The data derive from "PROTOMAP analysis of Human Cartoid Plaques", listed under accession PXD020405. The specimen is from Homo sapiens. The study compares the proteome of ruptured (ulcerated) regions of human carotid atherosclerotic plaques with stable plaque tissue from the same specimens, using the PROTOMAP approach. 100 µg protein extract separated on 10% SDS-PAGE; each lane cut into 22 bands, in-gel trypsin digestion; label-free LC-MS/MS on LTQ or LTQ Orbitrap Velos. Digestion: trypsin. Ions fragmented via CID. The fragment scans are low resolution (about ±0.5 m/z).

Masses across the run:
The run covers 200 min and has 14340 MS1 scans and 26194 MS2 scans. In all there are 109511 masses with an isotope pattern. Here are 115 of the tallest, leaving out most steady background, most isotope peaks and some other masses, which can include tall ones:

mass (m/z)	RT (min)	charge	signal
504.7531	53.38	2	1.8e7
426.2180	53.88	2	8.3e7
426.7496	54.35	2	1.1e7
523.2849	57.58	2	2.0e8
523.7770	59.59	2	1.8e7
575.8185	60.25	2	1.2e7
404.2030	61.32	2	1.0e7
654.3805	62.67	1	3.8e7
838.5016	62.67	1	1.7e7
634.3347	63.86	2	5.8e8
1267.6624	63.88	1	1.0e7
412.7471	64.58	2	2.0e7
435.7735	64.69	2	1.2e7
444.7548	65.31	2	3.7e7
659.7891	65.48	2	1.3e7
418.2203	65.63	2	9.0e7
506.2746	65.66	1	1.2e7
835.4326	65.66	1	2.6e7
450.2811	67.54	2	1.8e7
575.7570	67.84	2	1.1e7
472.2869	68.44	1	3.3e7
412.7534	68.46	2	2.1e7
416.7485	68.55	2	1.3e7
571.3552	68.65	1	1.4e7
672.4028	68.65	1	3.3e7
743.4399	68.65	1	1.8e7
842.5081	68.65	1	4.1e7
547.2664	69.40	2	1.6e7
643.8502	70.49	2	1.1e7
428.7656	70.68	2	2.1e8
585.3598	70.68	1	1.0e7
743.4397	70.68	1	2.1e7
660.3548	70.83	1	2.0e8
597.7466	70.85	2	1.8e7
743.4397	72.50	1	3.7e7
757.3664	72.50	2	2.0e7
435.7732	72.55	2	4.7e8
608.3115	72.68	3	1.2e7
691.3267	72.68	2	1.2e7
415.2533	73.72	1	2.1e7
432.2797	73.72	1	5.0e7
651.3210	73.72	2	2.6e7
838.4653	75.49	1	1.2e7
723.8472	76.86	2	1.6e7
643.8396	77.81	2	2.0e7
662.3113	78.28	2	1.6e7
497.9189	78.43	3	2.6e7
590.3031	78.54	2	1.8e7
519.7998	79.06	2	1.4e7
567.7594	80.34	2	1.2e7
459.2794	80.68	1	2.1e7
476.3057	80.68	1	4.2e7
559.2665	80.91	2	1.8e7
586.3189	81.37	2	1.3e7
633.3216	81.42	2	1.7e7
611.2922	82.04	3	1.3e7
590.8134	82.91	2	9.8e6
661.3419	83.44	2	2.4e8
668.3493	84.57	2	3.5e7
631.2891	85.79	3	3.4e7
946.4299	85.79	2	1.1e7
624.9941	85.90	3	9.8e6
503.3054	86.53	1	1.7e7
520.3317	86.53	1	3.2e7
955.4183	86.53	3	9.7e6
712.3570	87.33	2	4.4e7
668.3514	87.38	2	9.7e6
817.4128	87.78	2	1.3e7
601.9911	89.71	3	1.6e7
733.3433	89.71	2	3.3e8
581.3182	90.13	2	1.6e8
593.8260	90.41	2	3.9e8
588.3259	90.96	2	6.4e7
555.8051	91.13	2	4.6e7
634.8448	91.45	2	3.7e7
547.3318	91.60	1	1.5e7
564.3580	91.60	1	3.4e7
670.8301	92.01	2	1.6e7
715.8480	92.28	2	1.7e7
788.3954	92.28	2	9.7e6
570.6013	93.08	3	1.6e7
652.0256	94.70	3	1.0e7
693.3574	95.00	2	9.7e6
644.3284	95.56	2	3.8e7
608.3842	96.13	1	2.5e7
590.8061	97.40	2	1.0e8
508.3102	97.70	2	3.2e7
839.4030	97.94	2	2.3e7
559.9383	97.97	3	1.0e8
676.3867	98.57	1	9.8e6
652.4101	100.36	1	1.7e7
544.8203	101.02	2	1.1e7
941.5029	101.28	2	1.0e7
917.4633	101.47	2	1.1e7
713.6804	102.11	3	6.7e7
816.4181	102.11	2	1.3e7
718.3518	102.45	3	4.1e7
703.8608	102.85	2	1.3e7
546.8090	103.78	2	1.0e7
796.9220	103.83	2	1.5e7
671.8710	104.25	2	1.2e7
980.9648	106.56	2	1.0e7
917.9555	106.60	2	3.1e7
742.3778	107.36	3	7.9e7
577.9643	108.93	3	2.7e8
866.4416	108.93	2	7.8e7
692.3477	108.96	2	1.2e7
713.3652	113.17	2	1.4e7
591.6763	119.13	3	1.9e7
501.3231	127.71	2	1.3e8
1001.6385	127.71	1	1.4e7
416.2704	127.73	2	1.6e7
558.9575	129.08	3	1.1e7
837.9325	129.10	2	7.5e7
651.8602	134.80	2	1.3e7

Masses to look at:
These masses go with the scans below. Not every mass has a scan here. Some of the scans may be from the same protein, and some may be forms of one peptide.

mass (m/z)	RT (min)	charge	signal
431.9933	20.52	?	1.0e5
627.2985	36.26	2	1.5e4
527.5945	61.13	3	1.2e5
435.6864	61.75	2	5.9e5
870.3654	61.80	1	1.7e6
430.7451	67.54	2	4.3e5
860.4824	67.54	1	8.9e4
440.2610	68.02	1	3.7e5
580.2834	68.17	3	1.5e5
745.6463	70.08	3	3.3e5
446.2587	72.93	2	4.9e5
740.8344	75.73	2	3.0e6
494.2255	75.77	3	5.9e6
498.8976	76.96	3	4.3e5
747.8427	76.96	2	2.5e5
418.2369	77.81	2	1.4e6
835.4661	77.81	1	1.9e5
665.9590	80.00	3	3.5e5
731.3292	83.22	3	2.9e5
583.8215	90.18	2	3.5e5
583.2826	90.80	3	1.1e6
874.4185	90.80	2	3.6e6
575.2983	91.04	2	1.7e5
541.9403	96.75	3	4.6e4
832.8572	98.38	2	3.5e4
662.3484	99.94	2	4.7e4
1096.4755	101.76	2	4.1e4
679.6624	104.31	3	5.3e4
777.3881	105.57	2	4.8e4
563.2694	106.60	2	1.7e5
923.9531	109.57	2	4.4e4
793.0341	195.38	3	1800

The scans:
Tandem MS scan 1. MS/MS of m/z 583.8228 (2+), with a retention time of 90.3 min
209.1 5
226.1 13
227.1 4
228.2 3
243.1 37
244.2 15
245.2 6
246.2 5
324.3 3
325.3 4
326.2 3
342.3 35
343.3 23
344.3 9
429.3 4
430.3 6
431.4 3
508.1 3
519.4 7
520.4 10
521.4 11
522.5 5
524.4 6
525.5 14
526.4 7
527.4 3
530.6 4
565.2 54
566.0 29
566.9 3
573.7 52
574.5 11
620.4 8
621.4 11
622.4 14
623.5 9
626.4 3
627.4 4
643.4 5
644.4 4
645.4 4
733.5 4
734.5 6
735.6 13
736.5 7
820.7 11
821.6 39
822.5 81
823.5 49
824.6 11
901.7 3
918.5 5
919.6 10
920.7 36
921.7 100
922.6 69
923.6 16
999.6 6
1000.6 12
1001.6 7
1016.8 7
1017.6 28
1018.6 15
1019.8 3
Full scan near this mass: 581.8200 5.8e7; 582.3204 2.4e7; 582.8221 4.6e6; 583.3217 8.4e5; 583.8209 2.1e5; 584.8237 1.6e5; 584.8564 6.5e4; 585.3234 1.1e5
Rank 1: FPVSYVEVVK (0.90)
Peaks accounted for:
823.5  y7+
922.6  y8+
245.2  b2+
344.3  b3+
431.4  b4+
822.5  b7+
921.7  b8+
824.6  y7+ M+1
923.6  y8+ M+1

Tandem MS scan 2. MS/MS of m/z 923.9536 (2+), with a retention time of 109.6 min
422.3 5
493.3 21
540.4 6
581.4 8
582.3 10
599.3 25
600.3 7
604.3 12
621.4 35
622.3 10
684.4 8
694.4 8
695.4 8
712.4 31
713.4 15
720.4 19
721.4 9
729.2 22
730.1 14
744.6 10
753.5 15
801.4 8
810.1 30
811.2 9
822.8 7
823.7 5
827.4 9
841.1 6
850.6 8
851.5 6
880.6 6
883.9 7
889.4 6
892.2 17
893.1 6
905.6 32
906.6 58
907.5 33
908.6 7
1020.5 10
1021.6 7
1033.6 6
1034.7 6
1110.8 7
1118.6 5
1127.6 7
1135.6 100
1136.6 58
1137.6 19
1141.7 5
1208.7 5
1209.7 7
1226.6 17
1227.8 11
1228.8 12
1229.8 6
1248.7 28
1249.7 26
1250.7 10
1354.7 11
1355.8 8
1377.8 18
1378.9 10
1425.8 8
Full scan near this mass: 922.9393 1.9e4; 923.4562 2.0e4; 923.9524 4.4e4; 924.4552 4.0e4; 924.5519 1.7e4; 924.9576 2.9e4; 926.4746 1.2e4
Rank 1: LDLQEIN(deam)NWVQAQM(ox)K (0.80) / LDLQEINN(deam)WVQAQM(ox)K (0.20)
The doubt is over which residue is modified.
Peaks accounted for under the best match:
422.3  y3+
493.3  y4+
621.4  y5+
720.4  y6+
906.6  y7+
1020.5  y8+
1135.6  y9+
1248.7  y10+
1377.8  y11+
753.5  y12++
810.1  y13++
599.3  b5+
712.4  b6+
827.4  b7+
1127.6  b9+
1226.6  b10+
1354.7  b11+
1425.8  b12+
604.3  y5-NH3+
889.4  y7-NH3+
1118.6  y9-NH3+
581.4  b5-H2O+
582.3  b5-NH3+
694.4  b6-H2O+
695.4  b6-NH3+
1208.7  b10-H2O+
1209.7  b10-NH3+
684.4  a6+
600.3  b5+ M+1
622.3  y5+ M+1
713.4  b6+ M+1
721.4  y6+ M+1
907.5  y7+ M+1
1021.6  y8+ M+1
1136.6  y9+ M+1
1227.8  b10+ M+1
1249.7  y10+ M+1
1355.8  b11+ M+1
1378.9  y11+ M+1

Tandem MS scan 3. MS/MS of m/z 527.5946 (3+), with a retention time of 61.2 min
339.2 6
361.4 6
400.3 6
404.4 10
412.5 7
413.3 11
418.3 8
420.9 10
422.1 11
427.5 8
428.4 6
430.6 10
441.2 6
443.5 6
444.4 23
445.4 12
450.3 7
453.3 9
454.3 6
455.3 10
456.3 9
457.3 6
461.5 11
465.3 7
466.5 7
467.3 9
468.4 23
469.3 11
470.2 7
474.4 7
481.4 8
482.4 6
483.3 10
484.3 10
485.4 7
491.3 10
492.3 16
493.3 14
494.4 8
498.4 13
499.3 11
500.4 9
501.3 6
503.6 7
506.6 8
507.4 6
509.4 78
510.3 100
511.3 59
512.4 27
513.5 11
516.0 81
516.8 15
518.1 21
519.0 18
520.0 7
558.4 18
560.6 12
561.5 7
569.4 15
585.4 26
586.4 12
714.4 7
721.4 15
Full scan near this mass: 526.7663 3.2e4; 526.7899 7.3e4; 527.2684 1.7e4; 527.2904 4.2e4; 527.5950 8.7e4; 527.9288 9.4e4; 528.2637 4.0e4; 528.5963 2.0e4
Rank 1: IYHSGSTNYNPSLK (0.99)
Peaks accounted for:
444.4  y4+
721.4  y6+
418.3  y7++
569.4  b10++
483.3  b4-H2O+
558.4  y5+ or b5+

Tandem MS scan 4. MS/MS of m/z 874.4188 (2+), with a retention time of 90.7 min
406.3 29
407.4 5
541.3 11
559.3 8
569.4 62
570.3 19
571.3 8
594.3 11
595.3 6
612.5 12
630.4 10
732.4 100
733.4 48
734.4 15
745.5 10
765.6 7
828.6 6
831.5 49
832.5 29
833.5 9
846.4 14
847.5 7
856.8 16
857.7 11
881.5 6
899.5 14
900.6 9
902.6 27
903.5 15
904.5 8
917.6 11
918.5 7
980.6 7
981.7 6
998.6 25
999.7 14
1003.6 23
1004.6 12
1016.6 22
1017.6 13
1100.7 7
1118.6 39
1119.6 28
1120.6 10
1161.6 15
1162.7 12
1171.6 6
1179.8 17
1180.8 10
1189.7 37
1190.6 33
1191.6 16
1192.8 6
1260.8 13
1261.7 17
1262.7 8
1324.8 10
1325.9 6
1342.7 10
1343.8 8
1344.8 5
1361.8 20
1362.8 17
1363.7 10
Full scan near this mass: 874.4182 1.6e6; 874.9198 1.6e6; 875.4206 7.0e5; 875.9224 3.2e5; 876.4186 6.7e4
Rank 1: LSSVTAADTAVYYC(cam)AR (0.99)
Peaks accounted for:
406.3  y3+
569.4  y4+
732.4  y5+
831.5  y6+
902.6  y7+
1003.6  y8+
1118.6  y9+
1189.7  y10+
1260.8  y11+
1361.8  y12+
559.3  b6+
630.4  b7+
745.5  b8+
846.4  b9+
917.6  b10+
1016.6  b11+
1179.8  b12+
1342.7  b13+
1100.7  y9-H2O+
1171.6  y10-H2O+
765.6  y14-H2O++
541.3  b6-H2O+
612.5  b7-H2O+
828.6  b9-H2O+
899.5  b10-H2O+
998.6  b11-H2O+
1324.8  b13-H2O+
407.4  y3+ M+1
570.3  y4+ M+1
733.4  y5+ M+1
832.5  y6+ M+1
847.5  b9+ M+1
900.6  b10-H2O+ M+1
903.5  y7+ M+1
918.5  b10+ M+1
999.7  b11-H2O+ M+1
1004.6  y8+ M+1
1017.6  b11+ M+1
1119.6  y9+ M+1
1180.8  b12+ M+1
1190.6  y10+ M+1
1325.9  b13-H2O+ M+1
1362.8  y12+ M+1

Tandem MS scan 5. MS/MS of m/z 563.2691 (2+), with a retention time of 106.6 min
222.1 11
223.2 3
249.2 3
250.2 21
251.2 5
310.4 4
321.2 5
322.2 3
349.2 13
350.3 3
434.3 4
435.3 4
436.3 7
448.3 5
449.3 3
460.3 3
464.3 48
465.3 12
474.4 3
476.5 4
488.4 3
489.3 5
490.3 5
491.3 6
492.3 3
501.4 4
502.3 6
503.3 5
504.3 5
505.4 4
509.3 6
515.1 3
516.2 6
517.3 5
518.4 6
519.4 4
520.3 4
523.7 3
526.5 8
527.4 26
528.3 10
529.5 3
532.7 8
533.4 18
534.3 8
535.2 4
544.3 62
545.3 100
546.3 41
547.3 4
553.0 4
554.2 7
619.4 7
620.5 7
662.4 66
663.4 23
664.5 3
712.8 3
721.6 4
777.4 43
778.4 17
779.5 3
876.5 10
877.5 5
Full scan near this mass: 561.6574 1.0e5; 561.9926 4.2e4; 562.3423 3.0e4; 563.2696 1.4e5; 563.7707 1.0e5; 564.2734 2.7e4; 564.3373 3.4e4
Rank 1: SSSKHYSSSR (0.25) / other (0.75)
Peaks accounted for:
349.2  y3+
436.3  y4+
527.4  b5+
777.4  b7+
509.3  b5-H2O+
350.3  y3+ M+1
528.3  b5+ M+1
778.4  b7+ M+1

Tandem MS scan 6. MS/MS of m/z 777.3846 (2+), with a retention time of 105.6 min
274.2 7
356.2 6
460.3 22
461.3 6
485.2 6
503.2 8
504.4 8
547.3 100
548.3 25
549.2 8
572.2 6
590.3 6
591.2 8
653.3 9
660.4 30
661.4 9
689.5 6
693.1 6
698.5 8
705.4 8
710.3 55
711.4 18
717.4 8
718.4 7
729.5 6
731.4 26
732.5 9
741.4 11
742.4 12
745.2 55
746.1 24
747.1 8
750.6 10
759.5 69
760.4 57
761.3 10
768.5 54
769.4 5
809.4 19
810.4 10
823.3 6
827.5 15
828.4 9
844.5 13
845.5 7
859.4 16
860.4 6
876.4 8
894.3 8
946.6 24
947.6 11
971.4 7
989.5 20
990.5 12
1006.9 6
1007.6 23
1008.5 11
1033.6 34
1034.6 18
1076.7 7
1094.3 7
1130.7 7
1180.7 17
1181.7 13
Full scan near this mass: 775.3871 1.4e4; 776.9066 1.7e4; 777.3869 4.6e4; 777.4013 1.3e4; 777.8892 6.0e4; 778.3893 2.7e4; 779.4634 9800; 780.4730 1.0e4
Rank 1: (ac)-MTVGFNSDISSVVR (0.90)
Peaks accounted for:
274.2  y2+
460.3  y4+
547.3  y5+
660.4  y6+
1180.7  y11+
894.3  b8+
1007.6  b9+
844.5  y8-H2O+
356.2  b3-H2O+
876.4  b8-H2O+
989.5  b9-H2O+
1076.7  b10-H2O+
768.5  precursor-H2O++
461.3  y4+ M+1
548.3  y5+ M+1
661.4  y6+ M+1
1008.5  b9+ M+1
1181.7  y11+ M+1

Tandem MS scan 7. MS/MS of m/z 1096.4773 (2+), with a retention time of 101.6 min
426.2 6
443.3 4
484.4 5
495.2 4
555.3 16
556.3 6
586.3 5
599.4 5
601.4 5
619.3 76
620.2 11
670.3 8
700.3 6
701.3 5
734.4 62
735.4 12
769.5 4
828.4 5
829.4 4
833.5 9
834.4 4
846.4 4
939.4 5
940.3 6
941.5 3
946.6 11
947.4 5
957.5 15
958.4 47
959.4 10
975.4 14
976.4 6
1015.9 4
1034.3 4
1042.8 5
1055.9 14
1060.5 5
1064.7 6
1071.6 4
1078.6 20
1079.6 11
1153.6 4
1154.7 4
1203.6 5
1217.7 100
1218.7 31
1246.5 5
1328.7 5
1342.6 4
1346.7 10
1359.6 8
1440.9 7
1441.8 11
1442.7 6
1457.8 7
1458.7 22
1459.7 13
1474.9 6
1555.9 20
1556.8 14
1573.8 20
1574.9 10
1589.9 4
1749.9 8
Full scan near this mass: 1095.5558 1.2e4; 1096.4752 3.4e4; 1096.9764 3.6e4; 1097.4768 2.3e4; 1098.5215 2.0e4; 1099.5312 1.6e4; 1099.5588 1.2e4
Rank 1: QWQC(cam)DQEPC(pam)LVDPDM(ox)IK (0.70) / other (0.30)
Peaks accounted for:
619.3  y5+
734.4  y6+
833.5  y7+
946.6  y8+
1217.7  y10+
1346.7  y11+
1474.9  y12+
1589.9  y13+
1749.9  y14+
939.4  y15++
443.3  b3+
846.4  b6+
975.4  b7+
1246.5  b9+
1359.6  b10+
1458.7  b11+
1573.8  b12+
601.4  y5-H2O+
1328.7  y11-H2O+
426.2  b3-NH3+
586.3  b4-NH3+
700.3  b5-H2O+
828.4  b6-H2O+
957.5  b7-H2O+
958.4  b7-NH3+
1342.6  b10-NH3+
1441.8  b11-NH3+
620.2  y5+ M+1
735.4  y6+ M+1
834.4  y7+ M+1
959.4  b7-NH3+ M+1
976.4  b7+ M+1
1218.7  y10+ M+1
1442.7  b11-NH3+ M+1
1459.7  b11+ M+1
1574.9  b12+ M+1

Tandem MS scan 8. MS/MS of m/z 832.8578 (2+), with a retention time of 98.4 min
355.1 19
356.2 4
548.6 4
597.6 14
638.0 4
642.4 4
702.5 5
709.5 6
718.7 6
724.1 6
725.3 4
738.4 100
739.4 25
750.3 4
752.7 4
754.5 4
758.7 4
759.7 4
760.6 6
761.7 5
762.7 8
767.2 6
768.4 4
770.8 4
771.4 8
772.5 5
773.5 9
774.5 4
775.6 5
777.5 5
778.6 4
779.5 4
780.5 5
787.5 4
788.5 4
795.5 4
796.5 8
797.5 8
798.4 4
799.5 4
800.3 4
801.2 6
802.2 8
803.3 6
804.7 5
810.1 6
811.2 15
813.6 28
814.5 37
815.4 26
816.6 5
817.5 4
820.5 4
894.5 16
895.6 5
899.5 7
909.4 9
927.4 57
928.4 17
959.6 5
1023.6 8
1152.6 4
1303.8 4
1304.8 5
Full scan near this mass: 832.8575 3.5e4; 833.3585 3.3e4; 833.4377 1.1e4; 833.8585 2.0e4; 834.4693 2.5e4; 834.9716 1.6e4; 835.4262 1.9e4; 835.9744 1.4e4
Rank 1: AFYMEEGVPYC(pam)ER (0.70) / other (0.30)
Peaks accounted for:
738.4  y5+
894.5  y7+
1023.6  y8+
1152.6  y9+
642.4  b5+
771.4  b6+
927.4  b8+
820.5  y6-NH3+
909.4  b8-H2O+
899.5  a8+
739.4  y5+ M+1
772.5  b6+ M+1
895.6  y7+ M+1
928.4  b8+ M+1

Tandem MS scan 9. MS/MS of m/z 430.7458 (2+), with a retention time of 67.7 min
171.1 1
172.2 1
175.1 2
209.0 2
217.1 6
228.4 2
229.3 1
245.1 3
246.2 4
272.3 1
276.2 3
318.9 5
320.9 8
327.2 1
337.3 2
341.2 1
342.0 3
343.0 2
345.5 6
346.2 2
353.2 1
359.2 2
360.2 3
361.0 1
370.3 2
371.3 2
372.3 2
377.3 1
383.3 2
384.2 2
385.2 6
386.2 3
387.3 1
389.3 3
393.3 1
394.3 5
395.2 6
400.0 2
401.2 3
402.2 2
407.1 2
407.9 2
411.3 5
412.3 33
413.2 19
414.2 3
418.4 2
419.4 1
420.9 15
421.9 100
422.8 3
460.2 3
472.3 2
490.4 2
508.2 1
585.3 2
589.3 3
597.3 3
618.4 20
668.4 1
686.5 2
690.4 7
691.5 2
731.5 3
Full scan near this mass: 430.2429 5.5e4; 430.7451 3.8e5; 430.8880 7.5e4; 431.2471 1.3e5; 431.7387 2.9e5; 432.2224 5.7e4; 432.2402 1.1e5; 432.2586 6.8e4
Rank 1: SSTLSLPR (0.99)
Peaks accounted for:
385.2  y3+
585.3  y5+
276.2  b3+
389.3  b4+
589.3  b6+
421.9  precursor-H2O++

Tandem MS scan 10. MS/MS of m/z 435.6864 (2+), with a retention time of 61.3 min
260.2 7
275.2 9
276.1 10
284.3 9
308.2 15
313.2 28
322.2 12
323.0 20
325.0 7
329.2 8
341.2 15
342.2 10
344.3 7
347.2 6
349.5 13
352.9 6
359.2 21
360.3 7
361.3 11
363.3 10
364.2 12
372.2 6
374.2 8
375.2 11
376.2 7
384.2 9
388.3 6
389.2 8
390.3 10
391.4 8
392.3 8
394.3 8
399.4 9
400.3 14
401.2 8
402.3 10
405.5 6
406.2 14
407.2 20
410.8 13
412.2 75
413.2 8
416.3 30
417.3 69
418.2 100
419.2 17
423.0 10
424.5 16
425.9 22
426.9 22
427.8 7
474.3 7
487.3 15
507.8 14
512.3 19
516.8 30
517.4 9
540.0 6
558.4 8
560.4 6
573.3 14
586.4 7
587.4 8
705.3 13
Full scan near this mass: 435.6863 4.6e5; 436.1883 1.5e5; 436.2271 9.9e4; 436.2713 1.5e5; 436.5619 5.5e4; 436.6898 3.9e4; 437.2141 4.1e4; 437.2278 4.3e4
Rank 1: GTEAAGAM(ox)F (0.98)
Peaks accounted for:
313.2  y2+
384.2  y3+
512.3  y5+
359.2  b4+
487.3  b6+
558.4  b7+
705.3  b8+
341.2  b4-H2O+
412.2  b5-H2O+
260.2  a3+
426.9  precursor-H2O++
360.3  b4+ M+1
413.2  b5-H2O+ M+1

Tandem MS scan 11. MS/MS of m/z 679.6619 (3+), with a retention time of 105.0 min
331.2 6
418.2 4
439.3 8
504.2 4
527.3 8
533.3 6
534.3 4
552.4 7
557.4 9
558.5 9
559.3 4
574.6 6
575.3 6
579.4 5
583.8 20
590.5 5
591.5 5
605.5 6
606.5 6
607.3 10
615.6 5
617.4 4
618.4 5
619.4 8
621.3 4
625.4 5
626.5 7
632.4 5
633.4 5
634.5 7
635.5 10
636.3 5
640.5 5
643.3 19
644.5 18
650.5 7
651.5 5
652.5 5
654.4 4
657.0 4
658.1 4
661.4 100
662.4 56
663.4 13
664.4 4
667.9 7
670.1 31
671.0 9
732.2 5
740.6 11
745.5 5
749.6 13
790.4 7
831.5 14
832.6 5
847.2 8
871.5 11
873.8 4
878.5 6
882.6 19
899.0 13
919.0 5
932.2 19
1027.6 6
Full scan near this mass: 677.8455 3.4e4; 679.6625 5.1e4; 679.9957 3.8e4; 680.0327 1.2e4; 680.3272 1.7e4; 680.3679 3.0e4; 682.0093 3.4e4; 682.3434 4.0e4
Rank 1: ISGADINSIC(cam)QESGM(ox)LAVR (0.99)
Peaks accounted for:
605.5  y5+
662.4  y6+
749.6  y7+
878.5  y8+
583.8  y10++
640.5  y11++
919.0  y17++
557.4  b6+
871.5  b9+
882.6  b17++
932.2  b18++
643.3  a7+
663.4  y6+ M+1

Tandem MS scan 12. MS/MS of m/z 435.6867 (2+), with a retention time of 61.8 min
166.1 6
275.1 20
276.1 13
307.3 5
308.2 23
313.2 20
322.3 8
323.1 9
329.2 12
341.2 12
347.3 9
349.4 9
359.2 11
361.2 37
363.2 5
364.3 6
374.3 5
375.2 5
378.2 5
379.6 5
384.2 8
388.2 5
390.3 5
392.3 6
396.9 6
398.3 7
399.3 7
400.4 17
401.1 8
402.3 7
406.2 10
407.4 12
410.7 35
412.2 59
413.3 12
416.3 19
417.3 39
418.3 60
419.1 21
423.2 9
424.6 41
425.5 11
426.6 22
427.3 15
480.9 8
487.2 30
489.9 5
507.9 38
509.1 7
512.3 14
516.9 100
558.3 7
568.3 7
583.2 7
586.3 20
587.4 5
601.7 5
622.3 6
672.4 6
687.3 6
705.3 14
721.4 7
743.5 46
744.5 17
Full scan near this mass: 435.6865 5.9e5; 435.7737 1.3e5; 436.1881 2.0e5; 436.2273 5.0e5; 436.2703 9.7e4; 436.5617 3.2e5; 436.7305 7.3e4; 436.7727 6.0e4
The same precursor as scan 10 and at about the same time. The peaks in common include scan 10's b4+, b6+, b7+, b8+, y2+, y3+ and y5+.
Rank 1: GTEAAGAM(ox)F (0.99)
Peaks accounted for:
166.1  y1+
313.2  y2+
384.2  y3+
512.3  y5+
583.2  y6+
359.2  b4+
487.2  b6+
558.3  b7+
705.3  b8+
341.2  b4-H2O+
412.2  b5-H2O+
687.3  b8-H2O+
426.6  precursor-H2O++
413.3  b5-H2O+ M+1

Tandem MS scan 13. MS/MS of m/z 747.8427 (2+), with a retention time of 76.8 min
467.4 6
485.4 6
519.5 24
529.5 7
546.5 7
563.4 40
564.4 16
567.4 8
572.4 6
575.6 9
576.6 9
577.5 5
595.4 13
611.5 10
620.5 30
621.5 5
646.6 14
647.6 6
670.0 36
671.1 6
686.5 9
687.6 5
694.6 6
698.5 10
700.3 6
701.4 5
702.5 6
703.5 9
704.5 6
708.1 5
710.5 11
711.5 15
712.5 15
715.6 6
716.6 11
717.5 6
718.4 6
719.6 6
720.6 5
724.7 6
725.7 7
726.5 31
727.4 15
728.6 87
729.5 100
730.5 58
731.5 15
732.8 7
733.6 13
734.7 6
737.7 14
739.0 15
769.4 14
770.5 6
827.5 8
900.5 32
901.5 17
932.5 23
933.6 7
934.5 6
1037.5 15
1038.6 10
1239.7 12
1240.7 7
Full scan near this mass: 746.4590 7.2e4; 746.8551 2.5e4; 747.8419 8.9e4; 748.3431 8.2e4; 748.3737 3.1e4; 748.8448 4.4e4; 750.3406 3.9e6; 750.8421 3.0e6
Rank 1: GVVSDHC(pam)YPFSGR (0.90)
Peaks accounted for:
563.4  y5+
726.5  y6+
900.5  y7+
1037.5  y8+
519.5  y8++
1239.7  y10+
620.5  y10++
670.0  y11++
595.4  b6+
769.4  b7+
932.5  b8+
611.5  y10-H2O++
710.5  y12-H2O++
567.4  a6+
739.0  precursor-H2O++
564.4  y5+ M+1
727.4  y6+ M+1
770.5  b7+ M+1
901.5  y7+ M+1
933.6  b8+ M+1
1038.6  y8+ M+1
1240.7  y10+ M+1

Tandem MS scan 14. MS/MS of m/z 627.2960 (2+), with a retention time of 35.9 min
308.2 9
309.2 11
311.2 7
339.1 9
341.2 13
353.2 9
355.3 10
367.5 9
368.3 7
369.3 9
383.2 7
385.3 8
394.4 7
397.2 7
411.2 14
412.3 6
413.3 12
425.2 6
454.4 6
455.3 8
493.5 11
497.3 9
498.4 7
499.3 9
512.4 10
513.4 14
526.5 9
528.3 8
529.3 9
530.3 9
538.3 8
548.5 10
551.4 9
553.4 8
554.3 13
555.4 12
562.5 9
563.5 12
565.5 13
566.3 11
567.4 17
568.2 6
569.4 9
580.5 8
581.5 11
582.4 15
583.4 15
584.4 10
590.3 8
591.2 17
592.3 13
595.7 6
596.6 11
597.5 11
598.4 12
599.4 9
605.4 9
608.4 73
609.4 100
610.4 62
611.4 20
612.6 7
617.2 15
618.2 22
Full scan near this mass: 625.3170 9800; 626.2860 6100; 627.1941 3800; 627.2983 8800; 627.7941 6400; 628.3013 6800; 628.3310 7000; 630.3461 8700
Rank 1: none found

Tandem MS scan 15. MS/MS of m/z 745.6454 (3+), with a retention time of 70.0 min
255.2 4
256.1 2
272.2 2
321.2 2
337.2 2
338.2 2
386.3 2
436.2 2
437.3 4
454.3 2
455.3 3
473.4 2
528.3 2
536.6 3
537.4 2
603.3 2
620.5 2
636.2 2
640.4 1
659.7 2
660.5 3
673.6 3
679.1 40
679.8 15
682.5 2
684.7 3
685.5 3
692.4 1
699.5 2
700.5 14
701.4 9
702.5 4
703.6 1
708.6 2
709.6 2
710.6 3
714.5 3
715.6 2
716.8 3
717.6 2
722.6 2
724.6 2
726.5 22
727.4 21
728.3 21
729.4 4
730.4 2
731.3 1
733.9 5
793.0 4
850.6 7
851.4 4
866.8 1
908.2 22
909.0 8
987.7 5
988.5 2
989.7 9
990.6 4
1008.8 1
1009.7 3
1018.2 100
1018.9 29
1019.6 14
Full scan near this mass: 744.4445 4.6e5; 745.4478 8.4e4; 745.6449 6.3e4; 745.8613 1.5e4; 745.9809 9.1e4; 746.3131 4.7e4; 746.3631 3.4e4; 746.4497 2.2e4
Rank 1: SIGYDDTDESHC(cam)AE(me)HIESR (0.55) / SIGYDDTDE(me)SHC(cam)AEHIESR (0.15) / SIGYDDTDESHC(cam)AEHIE(me)SR (0.10) / other (0.20)
The doubt is over which residue is modified.
Peaks accounted for under the best match:
793.0  y13++
850.6  y14++
908.2  y15++
989.7  y16++
1018.2  y17++
679.1  y17+++
726.5  b13++
987.7  b17++

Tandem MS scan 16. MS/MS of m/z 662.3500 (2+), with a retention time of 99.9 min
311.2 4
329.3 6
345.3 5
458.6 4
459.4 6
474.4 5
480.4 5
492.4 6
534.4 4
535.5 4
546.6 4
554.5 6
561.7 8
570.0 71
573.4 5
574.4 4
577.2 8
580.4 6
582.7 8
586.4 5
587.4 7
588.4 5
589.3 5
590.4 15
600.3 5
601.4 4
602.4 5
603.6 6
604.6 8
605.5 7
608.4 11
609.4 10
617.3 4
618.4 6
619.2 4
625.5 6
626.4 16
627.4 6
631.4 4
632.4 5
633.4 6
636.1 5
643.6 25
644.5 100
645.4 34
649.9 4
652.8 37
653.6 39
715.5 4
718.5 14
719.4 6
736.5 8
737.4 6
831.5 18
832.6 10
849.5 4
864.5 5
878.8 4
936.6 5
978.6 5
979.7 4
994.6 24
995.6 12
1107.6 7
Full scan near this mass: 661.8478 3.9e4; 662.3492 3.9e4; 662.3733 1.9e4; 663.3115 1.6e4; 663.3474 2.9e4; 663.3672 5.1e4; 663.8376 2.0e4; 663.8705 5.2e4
Rank 1: NTLYLQTNSLR selected as M+1 (0.80) / N(deam)TLYLQTNSLR (0.05) / other (0.15)
Peaks accounted for under the best match:
590.4  y5+
718.5  y6+
831.5  y7+
994.6  y8+
329.3  b3+
492.4  b4+
573.4  y5-NH3+
311.2  b3-H2O+
587.4  b5-H2O+
715.5  b6-H2O+
652.8  precursor-H2O++
719.4  y6+ M+1
832.6  y7+ M+1
995.6  y8+ M+1

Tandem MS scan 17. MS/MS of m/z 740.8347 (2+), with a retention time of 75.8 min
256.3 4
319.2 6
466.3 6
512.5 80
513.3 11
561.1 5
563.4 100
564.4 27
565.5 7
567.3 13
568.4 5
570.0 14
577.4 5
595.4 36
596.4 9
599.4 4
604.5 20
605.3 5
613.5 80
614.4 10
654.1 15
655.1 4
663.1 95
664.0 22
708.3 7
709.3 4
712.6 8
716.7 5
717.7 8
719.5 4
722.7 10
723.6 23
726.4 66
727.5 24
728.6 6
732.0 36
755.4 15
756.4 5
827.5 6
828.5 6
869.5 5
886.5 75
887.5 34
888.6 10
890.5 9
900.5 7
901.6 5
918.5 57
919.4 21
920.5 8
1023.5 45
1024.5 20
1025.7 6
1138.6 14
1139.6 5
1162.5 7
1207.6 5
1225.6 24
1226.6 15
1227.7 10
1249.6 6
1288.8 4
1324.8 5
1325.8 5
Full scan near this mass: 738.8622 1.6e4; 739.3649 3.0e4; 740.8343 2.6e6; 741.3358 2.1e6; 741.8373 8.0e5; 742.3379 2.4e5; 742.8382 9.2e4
Against scan 13, this peptide measures about 14.02 Da lighter. Shared peaks include that scan's b6+, y5+ and y6+. Shifted by that mass, divided by the ion's charge: that scan's b7+ to 755.4, b8+ to 918.5, y7+ to 886.5, y8+ to 1023.5, y8++ to 512.5.
Rank 1: GVVSDHC(cam)YPFSGR (0.99)
Peaks accounted for:
319.2  y3+
466.3  y4+
563.4  y5+
726.4  y6+
886.5  y7+
1023.5  y8+
512.5  y8++
1138.6  y9+
570.0  y9++
1225.6  y10+
613.5  y10++
1324.8  y11+
663.1  y11++
712.6  y12++
256.3  b3+
595.4  b6+
755.4  b7+
918.5  b8+
1162.5  b10+
1249.6  b11+
869.5  y7-NH3+
1207.6  y10-H2O+
604.5  y10-H2O++
577.4  b6-H2O+
900.5  b8-H2O+
567.3  a6+
890.5  a8+
654.1  b12++ or y11-H2O++
732.0  precursor-H2O++
564.4  y5+ M+1
596.4  b6+ M+1
727.5  y6+ M+1
756.4  b7+ M+1
887.5  y7+ M+1
901.6  b8-H2O+ M+1
919.4  b8+ M+1
1024.5  y8+ M+1
1139.6  y9+ M+1
1226.6  y10+ M+1

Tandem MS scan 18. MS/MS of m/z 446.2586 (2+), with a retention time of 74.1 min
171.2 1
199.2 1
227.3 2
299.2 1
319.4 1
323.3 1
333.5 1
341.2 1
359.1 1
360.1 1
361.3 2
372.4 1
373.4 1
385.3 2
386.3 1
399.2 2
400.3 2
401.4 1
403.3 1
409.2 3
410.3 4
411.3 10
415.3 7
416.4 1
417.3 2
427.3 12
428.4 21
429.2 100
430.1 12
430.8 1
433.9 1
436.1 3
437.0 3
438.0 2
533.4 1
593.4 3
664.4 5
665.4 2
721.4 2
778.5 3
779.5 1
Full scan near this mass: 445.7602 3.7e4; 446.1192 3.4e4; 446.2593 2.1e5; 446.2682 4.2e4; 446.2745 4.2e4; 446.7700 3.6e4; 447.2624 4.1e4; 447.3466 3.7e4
Rank 1: NLAHPVIQ (0.35) / other (0.65)
Peaks accounted for:
593.4  y5+
664.4  y6+
436.1  b4+
665.4  y6+ M+1

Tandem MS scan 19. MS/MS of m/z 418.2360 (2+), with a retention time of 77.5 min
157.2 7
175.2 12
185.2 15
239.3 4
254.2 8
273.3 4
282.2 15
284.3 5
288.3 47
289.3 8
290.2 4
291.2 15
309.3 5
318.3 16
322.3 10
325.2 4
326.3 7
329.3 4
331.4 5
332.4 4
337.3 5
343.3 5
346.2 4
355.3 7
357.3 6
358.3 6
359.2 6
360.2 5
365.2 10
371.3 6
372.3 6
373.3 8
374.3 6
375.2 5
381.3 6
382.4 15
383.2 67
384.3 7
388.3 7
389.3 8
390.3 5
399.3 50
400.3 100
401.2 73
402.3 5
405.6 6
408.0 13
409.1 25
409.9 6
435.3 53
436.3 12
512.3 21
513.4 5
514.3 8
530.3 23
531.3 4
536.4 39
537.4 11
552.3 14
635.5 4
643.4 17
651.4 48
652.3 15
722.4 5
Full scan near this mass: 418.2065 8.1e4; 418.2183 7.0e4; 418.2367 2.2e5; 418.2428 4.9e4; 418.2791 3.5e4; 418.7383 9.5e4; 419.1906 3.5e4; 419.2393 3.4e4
Rank 1: EAVTFLR (0.90)
Peaks accounted for:
175.2  y1+
288.3  y2+
435.3  y3+
536.4  y4+
635.5  y5+
318.3  y5++
157.2  y1-H2O+
282.2  b3-H2O+
383.2  b4-H2O+
530.3  b5-H2O+
643.4  b6-H2O+
373.3  a4+
409.1  precursor-H2O++
384.3  b4-H2O+ M+1
436.3  y3+ M+1
531.3  b5-H2O+ M+1
537.4  y4+ M+1

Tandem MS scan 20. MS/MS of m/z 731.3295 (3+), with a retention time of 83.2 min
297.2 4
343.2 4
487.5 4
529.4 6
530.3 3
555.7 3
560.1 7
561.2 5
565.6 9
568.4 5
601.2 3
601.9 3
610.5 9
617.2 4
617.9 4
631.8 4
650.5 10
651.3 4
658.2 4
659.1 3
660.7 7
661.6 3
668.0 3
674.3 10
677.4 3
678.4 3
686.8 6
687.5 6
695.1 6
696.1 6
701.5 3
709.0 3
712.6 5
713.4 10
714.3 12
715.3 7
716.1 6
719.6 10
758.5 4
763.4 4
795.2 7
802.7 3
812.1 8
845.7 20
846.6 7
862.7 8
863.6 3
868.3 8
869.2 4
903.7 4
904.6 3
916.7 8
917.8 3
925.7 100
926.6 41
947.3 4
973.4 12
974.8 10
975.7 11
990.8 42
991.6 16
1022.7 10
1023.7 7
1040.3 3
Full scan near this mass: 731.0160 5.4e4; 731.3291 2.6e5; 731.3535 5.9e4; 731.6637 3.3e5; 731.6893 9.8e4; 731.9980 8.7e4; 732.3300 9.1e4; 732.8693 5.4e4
Rank 1: GDAVC(cam)TESGWRPLPSC(cam)E(me)EK (0.45) / GDAVC(cam)TESGWRPLPSC(cam)EE(me)K (0.45) / other (0.10)
The doubt is over which residue is modified.
Peaks accounted for under the best match:
763.4  y6+
973.4  y8+
565.6  y9++
845.7  y14++
925.7  y15++
974.8  y16++
674.3  y17+++
343.2  b4+
610.5  b11++
916.7  y15-H2O++

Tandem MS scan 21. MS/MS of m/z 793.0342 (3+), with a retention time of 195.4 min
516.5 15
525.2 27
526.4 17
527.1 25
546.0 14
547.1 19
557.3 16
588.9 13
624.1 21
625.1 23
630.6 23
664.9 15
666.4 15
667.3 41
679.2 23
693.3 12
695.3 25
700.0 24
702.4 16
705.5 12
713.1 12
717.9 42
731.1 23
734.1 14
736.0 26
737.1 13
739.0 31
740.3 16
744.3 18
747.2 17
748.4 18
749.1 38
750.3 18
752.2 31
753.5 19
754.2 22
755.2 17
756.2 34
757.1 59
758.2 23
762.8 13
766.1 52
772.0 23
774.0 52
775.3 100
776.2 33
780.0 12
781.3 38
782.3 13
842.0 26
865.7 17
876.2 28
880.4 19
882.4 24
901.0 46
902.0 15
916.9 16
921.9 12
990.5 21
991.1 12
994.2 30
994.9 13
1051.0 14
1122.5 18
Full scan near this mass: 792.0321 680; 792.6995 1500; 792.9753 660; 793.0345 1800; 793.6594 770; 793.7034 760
Rank 1: unknown

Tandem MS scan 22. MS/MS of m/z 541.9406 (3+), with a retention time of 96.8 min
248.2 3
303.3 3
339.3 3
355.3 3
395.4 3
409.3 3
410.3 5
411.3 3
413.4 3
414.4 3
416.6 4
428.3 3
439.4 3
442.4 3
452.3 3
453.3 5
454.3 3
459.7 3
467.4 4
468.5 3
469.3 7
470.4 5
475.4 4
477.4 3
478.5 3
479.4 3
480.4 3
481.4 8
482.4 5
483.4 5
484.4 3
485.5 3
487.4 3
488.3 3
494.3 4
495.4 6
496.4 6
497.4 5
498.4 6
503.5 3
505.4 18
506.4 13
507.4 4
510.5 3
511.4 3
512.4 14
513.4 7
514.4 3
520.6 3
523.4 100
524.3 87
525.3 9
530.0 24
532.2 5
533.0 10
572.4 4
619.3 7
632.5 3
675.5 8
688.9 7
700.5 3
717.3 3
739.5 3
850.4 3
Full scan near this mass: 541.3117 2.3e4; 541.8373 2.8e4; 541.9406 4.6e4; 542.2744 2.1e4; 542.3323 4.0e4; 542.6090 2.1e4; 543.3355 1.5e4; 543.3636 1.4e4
Rank 1: M(ox)MQLVSSGVENALTK (0.55) / MM(ox)QLVSSGVENALTK (0.30)
The doubt is over which residue is modified.
Peaks accounted for under the best match:
248.2  y2+
675.5  y6+
619.3  b5+
850.4  b8+

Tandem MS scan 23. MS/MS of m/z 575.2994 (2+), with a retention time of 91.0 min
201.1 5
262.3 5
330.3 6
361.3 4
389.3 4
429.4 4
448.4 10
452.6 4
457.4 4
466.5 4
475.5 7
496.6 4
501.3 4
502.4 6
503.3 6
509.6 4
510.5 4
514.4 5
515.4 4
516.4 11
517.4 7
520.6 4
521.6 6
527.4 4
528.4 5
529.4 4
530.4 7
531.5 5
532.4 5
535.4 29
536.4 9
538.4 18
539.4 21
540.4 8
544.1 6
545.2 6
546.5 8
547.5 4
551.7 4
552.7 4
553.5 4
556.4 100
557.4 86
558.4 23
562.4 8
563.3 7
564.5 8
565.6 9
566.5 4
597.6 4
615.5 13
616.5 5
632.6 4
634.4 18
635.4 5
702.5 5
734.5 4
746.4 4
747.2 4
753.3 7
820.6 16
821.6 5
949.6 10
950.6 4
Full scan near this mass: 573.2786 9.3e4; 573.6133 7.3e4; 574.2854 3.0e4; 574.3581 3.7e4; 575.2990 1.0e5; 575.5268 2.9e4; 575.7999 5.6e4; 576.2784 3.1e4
Rank 1: (ac)-M(ox)AVVGVSSVSR (0.75) / RAAC(cam)RSSVSR (0.15)
The evidence is split between these peptides.
Peaks accounted for under the best match:
262.3  y2+
361.3  y3+
448.4  y4+
535.4  y5+
634.4  y6+
516.4  b5+
615.5  b6+
702.5  b7+
536.4  y5+ M+1
635.4  y6+ M+1

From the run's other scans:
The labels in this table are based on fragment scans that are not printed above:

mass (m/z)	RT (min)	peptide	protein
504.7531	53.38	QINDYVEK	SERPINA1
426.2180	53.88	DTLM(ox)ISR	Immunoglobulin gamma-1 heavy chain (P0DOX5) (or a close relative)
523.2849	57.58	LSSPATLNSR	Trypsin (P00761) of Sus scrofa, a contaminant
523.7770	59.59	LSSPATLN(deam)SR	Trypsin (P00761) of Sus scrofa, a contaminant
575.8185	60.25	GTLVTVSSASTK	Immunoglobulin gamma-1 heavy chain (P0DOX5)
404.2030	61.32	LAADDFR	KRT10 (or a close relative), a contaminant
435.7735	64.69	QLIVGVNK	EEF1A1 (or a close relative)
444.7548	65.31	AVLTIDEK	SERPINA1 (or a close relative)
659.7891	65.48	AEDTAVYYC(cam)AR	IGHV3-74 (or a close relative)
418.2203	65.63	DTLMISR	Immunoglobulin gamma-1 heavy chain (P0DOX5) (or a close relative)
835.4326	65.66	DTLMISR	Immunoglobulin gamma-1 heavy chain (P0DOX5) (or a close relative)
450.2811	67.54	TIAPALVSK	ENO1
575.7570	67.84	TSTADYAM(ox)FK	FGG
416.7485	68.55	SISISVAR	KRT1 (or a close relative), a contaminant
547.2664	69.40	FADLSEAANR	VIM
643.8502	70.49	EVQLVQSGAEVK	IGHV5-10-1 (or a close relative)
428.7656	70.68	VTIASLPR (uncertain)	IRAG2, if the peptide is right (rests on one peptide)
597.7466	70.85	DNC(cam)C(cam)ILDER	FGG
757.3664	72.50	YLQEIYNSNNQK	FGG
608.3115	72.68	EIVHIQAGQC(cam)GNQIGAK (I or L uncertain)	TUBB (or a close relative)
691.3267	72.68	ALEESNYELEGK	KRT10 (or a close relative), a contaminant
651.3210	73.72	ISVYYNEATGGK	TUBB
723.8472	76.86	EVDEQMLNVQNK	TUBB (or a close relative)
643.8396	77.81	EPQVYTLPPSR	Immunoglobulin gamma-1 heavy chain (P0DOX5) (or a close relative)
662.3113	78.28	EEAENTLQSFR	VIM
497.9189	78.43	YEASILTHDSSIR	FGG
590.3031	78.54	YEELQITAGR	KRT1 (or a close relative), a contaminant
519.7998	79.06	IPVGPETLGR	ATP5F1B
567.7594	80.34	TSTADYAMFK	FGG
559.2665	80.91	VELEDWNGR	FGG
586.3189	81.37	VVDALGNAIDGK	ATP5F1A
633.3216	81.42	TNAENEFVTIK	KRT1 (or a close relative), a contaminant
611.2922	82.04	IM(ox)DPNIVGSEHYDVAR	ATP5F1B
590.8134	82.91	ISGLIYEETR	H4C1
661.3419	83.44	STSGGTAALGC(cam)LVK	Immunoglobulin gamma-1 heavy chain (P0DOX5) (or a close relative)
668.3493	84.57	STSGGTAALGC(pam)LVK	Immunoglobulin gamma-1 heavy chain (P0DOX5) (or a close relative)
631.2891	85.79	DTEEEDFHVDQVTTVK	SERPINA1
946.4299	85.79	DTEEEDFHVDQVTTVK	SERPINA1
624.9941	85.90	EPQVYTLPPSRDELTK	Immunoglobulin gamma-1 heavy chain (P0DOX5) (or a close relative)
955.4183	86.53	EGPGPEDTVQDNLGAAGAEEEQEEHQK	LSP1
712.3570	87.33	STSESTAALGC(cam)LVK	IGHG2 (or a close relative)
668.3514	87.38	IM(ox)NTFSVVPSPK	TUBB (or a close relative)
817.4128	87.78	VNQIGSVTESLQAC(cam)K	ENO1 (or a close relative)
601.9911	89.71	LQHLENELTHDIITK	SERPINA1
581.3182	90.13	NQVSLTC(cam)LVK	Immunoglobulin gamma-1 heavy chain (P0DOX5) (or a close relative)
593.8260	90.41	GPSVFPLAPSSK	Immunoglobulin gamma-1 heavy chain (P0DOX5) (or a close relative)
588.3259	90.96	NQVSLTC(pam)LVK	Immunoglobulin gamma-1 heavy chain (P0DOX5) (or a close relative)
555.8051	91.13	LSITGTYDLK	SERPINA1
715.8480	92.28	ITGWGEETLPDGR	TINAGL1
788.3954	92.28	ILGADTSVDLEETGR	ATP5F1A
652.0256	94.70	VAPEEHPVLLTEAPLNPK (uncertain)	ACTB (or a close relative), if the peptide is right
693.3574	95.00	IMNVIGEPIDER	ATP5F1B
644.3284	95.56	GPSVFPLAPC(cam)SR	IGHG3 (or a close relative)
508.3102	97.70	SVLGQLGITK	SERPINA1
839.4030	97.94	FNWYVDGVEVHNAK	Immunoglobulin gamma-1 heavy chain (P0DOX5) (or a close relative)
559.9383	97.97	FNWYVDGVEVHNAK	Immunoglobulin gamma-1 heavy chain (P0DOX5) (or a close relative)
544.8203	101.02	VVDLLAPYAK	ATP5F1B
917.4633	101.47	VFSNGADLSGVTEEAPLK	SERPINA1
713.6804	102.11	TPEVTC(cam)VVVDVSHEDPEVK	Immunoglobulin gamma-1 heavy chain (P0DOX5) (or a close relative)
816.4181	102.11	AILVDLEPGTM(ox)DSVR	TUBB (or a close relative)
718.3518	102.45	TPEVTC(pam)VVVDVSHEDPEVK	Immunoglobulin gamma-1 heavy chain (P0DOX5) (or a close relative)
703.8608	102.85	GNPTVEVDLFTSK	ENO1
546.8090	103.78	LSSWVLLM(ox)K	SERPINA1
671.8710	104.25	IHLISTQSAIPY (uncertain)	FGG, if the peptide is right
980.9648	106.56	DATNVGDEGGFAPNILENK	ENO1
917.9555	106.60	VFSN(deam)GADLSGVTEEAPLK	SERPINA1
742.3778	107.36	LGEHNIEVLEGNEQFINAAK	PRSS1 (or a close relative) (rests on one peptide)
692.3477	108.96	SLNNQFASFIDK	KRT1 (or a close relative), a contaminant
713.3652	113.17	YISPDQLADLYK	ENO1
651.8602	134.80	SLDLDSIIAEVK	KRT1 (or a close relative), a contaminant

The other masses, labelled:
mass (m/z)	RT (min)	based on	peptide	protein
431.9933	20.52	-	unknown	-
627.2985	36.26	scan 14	unknown	-
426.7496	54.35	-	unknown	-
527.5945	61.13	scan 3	IYHSGSTNYNPSLK	IGHV4-4
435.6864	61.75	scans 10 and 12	GTEAAGAM(ox)F	SERPINA1
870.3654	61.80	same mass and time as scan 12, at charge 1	GTEAAGAM(ox)F	SERPINA1
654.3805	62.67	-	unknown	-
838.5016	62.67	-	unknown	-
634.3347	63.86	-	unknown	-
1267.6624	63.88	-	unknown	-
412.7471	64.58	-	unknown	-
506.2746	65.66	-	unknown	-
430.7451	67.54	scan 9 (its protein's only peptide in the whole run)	SSTLSLPR	TRAV4 (rests on one peptide)
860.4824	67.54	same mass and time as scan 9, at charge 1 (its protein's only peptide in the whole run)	SSTLSLPR	TRAV4 (rests on one peptide)
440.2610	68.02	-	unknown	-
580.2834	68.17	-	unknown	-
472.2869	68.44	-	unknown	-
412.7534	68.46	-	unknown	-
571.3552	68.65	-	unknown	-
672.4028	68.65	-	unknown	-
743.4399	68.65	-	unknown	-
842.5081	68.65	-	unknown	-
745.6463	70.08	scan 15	SIGYDDTDESHC(cam)AE(me)HIESR (uncertain)	PLIN2, if the peptide is right
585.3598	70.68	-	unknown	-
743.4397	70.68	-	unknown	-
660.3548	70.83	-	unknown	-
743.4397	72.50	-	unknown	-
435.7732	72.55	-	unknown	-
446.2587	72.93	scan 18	NLAHPVIQ (only a guess)	TERF2, if the peptide is right
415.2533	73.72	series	likely a PEG-type polymer or detergent, in a series with steps of C2H4O	-
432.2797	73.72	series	likely a PEG-type polymer or detergent, in a series with steps of C2H4O	-
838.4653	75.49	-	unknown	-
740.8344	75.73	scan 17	GVVSDHC(cam)YPFSGR	TINAGL1
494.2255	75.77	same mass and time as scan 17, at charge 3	GVVSDHC(cam)YPFSGR	TINAGL1
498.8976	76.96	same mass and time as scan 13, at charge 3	GVVSDHC(pam)YPFSGR	TINAGL1
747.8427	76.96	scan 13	GVVSDHC(pam)YPFSGR	TINAGL1
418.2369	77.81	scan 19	EAVTFLR	DLST
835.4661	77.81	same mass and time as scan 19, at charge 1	EAVTFLR	DLST
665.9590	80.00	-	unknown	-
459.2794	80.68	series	likely a PEG-type polymer or detergent, in a series with steps of C2H4O	-
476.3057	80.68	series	likely a PEG-type polymer or detergent, in a series with steps of C2H4O	-
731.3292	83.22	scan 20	GDAVC(cam)TESGWRPLPSC(cam)E(me)EK (site uncertain)	CFH
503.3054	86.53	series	likely a PEG-type polymer or detergent, in a series with steps of C2H4O	-
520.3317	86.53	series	likely a PEG-type polymer or detergent, in a series with steps of C2H4O	-
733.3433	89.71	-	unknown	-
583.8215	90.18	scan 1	FPVSYVEVVK	SORBS2
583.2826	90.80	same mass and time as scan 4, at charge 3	LSSVTAADTAVYYC(cam)AR	IGHV4-4 (or a close relative)
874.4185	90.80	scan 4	LSSVTAADTAVYYC(cam)AR	IGHV4-4 (or a close relative)
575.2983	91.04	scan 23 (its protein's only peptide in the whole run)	(ac)-M(ox)AVVGVSSVSR (uncertain)	COX6A1, if the peptide is right (rests on one peptide)
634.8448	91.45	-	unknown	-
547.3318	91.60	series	likely a PEG-type polymer or detergent, in a series with steps of C2H4O	-
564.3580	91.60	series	likely a PEG-type polymer or detergent, in a series with steps of C2H4O	-
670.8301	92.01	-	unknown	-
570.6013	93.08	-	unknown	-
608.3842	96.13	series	likely a PEG-type polymer or detergent, in a series with steps of C2H4O	-
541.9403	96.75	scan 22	M(ox)MQLVSSGVENALTK (site uncertain)	PLIN2
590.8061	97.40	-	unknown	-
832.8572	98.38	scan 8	AFYMEEGVPYC(pam)ER (uncertain)	PDLIM7, if the peptide is right
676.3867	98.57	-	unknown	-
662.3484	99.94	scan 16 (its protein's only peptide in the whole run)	NTLYLQTNSLR selected as M+1 (modification uncertain)	IGHV3-35 (rests on one peptide)
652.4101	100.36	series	likely a PEG-type polymer or detergent, in a series with steps of C2H4O	-
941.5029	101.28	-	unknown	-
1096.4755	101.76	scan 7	QWQC(cam)DQEPC(pam)LVDPDM(ox)IK (uncertain)	TINAGL1, if the peptide is right
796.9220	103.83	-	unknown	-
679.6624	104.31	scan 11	ISGADINSIC(cam)QESGM(ox)LAVR	PSMC4
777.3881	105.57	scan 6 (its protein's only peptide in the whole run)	(ac)-MTVGFNSDISSVVR	PCDH11Y (rests on one peptide)
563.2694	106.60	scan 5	SSSKHYSSSR (only a guess)	KRT10 (or a close relative), a contaminant, if the peptide is right
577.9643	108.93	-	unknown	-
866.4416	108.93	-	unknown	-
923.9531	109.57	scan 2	LDLQEIN(deam)NWVQAQM(ox)K (site uncertain)	SERPINF1
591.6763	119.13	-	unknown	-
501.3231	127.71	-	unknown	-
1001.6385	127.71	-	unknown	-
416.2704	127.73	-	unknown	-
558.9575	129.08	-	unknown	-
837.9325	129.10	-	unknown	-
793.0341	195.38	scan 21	unknown	-

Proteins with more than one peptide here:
- Scans 3 and 4: 2 peptides of Immunoglobulin heavy variable 4-4 (IGHV4-4, A0A075B6R2). These scans cover residues 71-84 and 102-117 of its 117 residues. 1 of the peptides could also come from a close relative.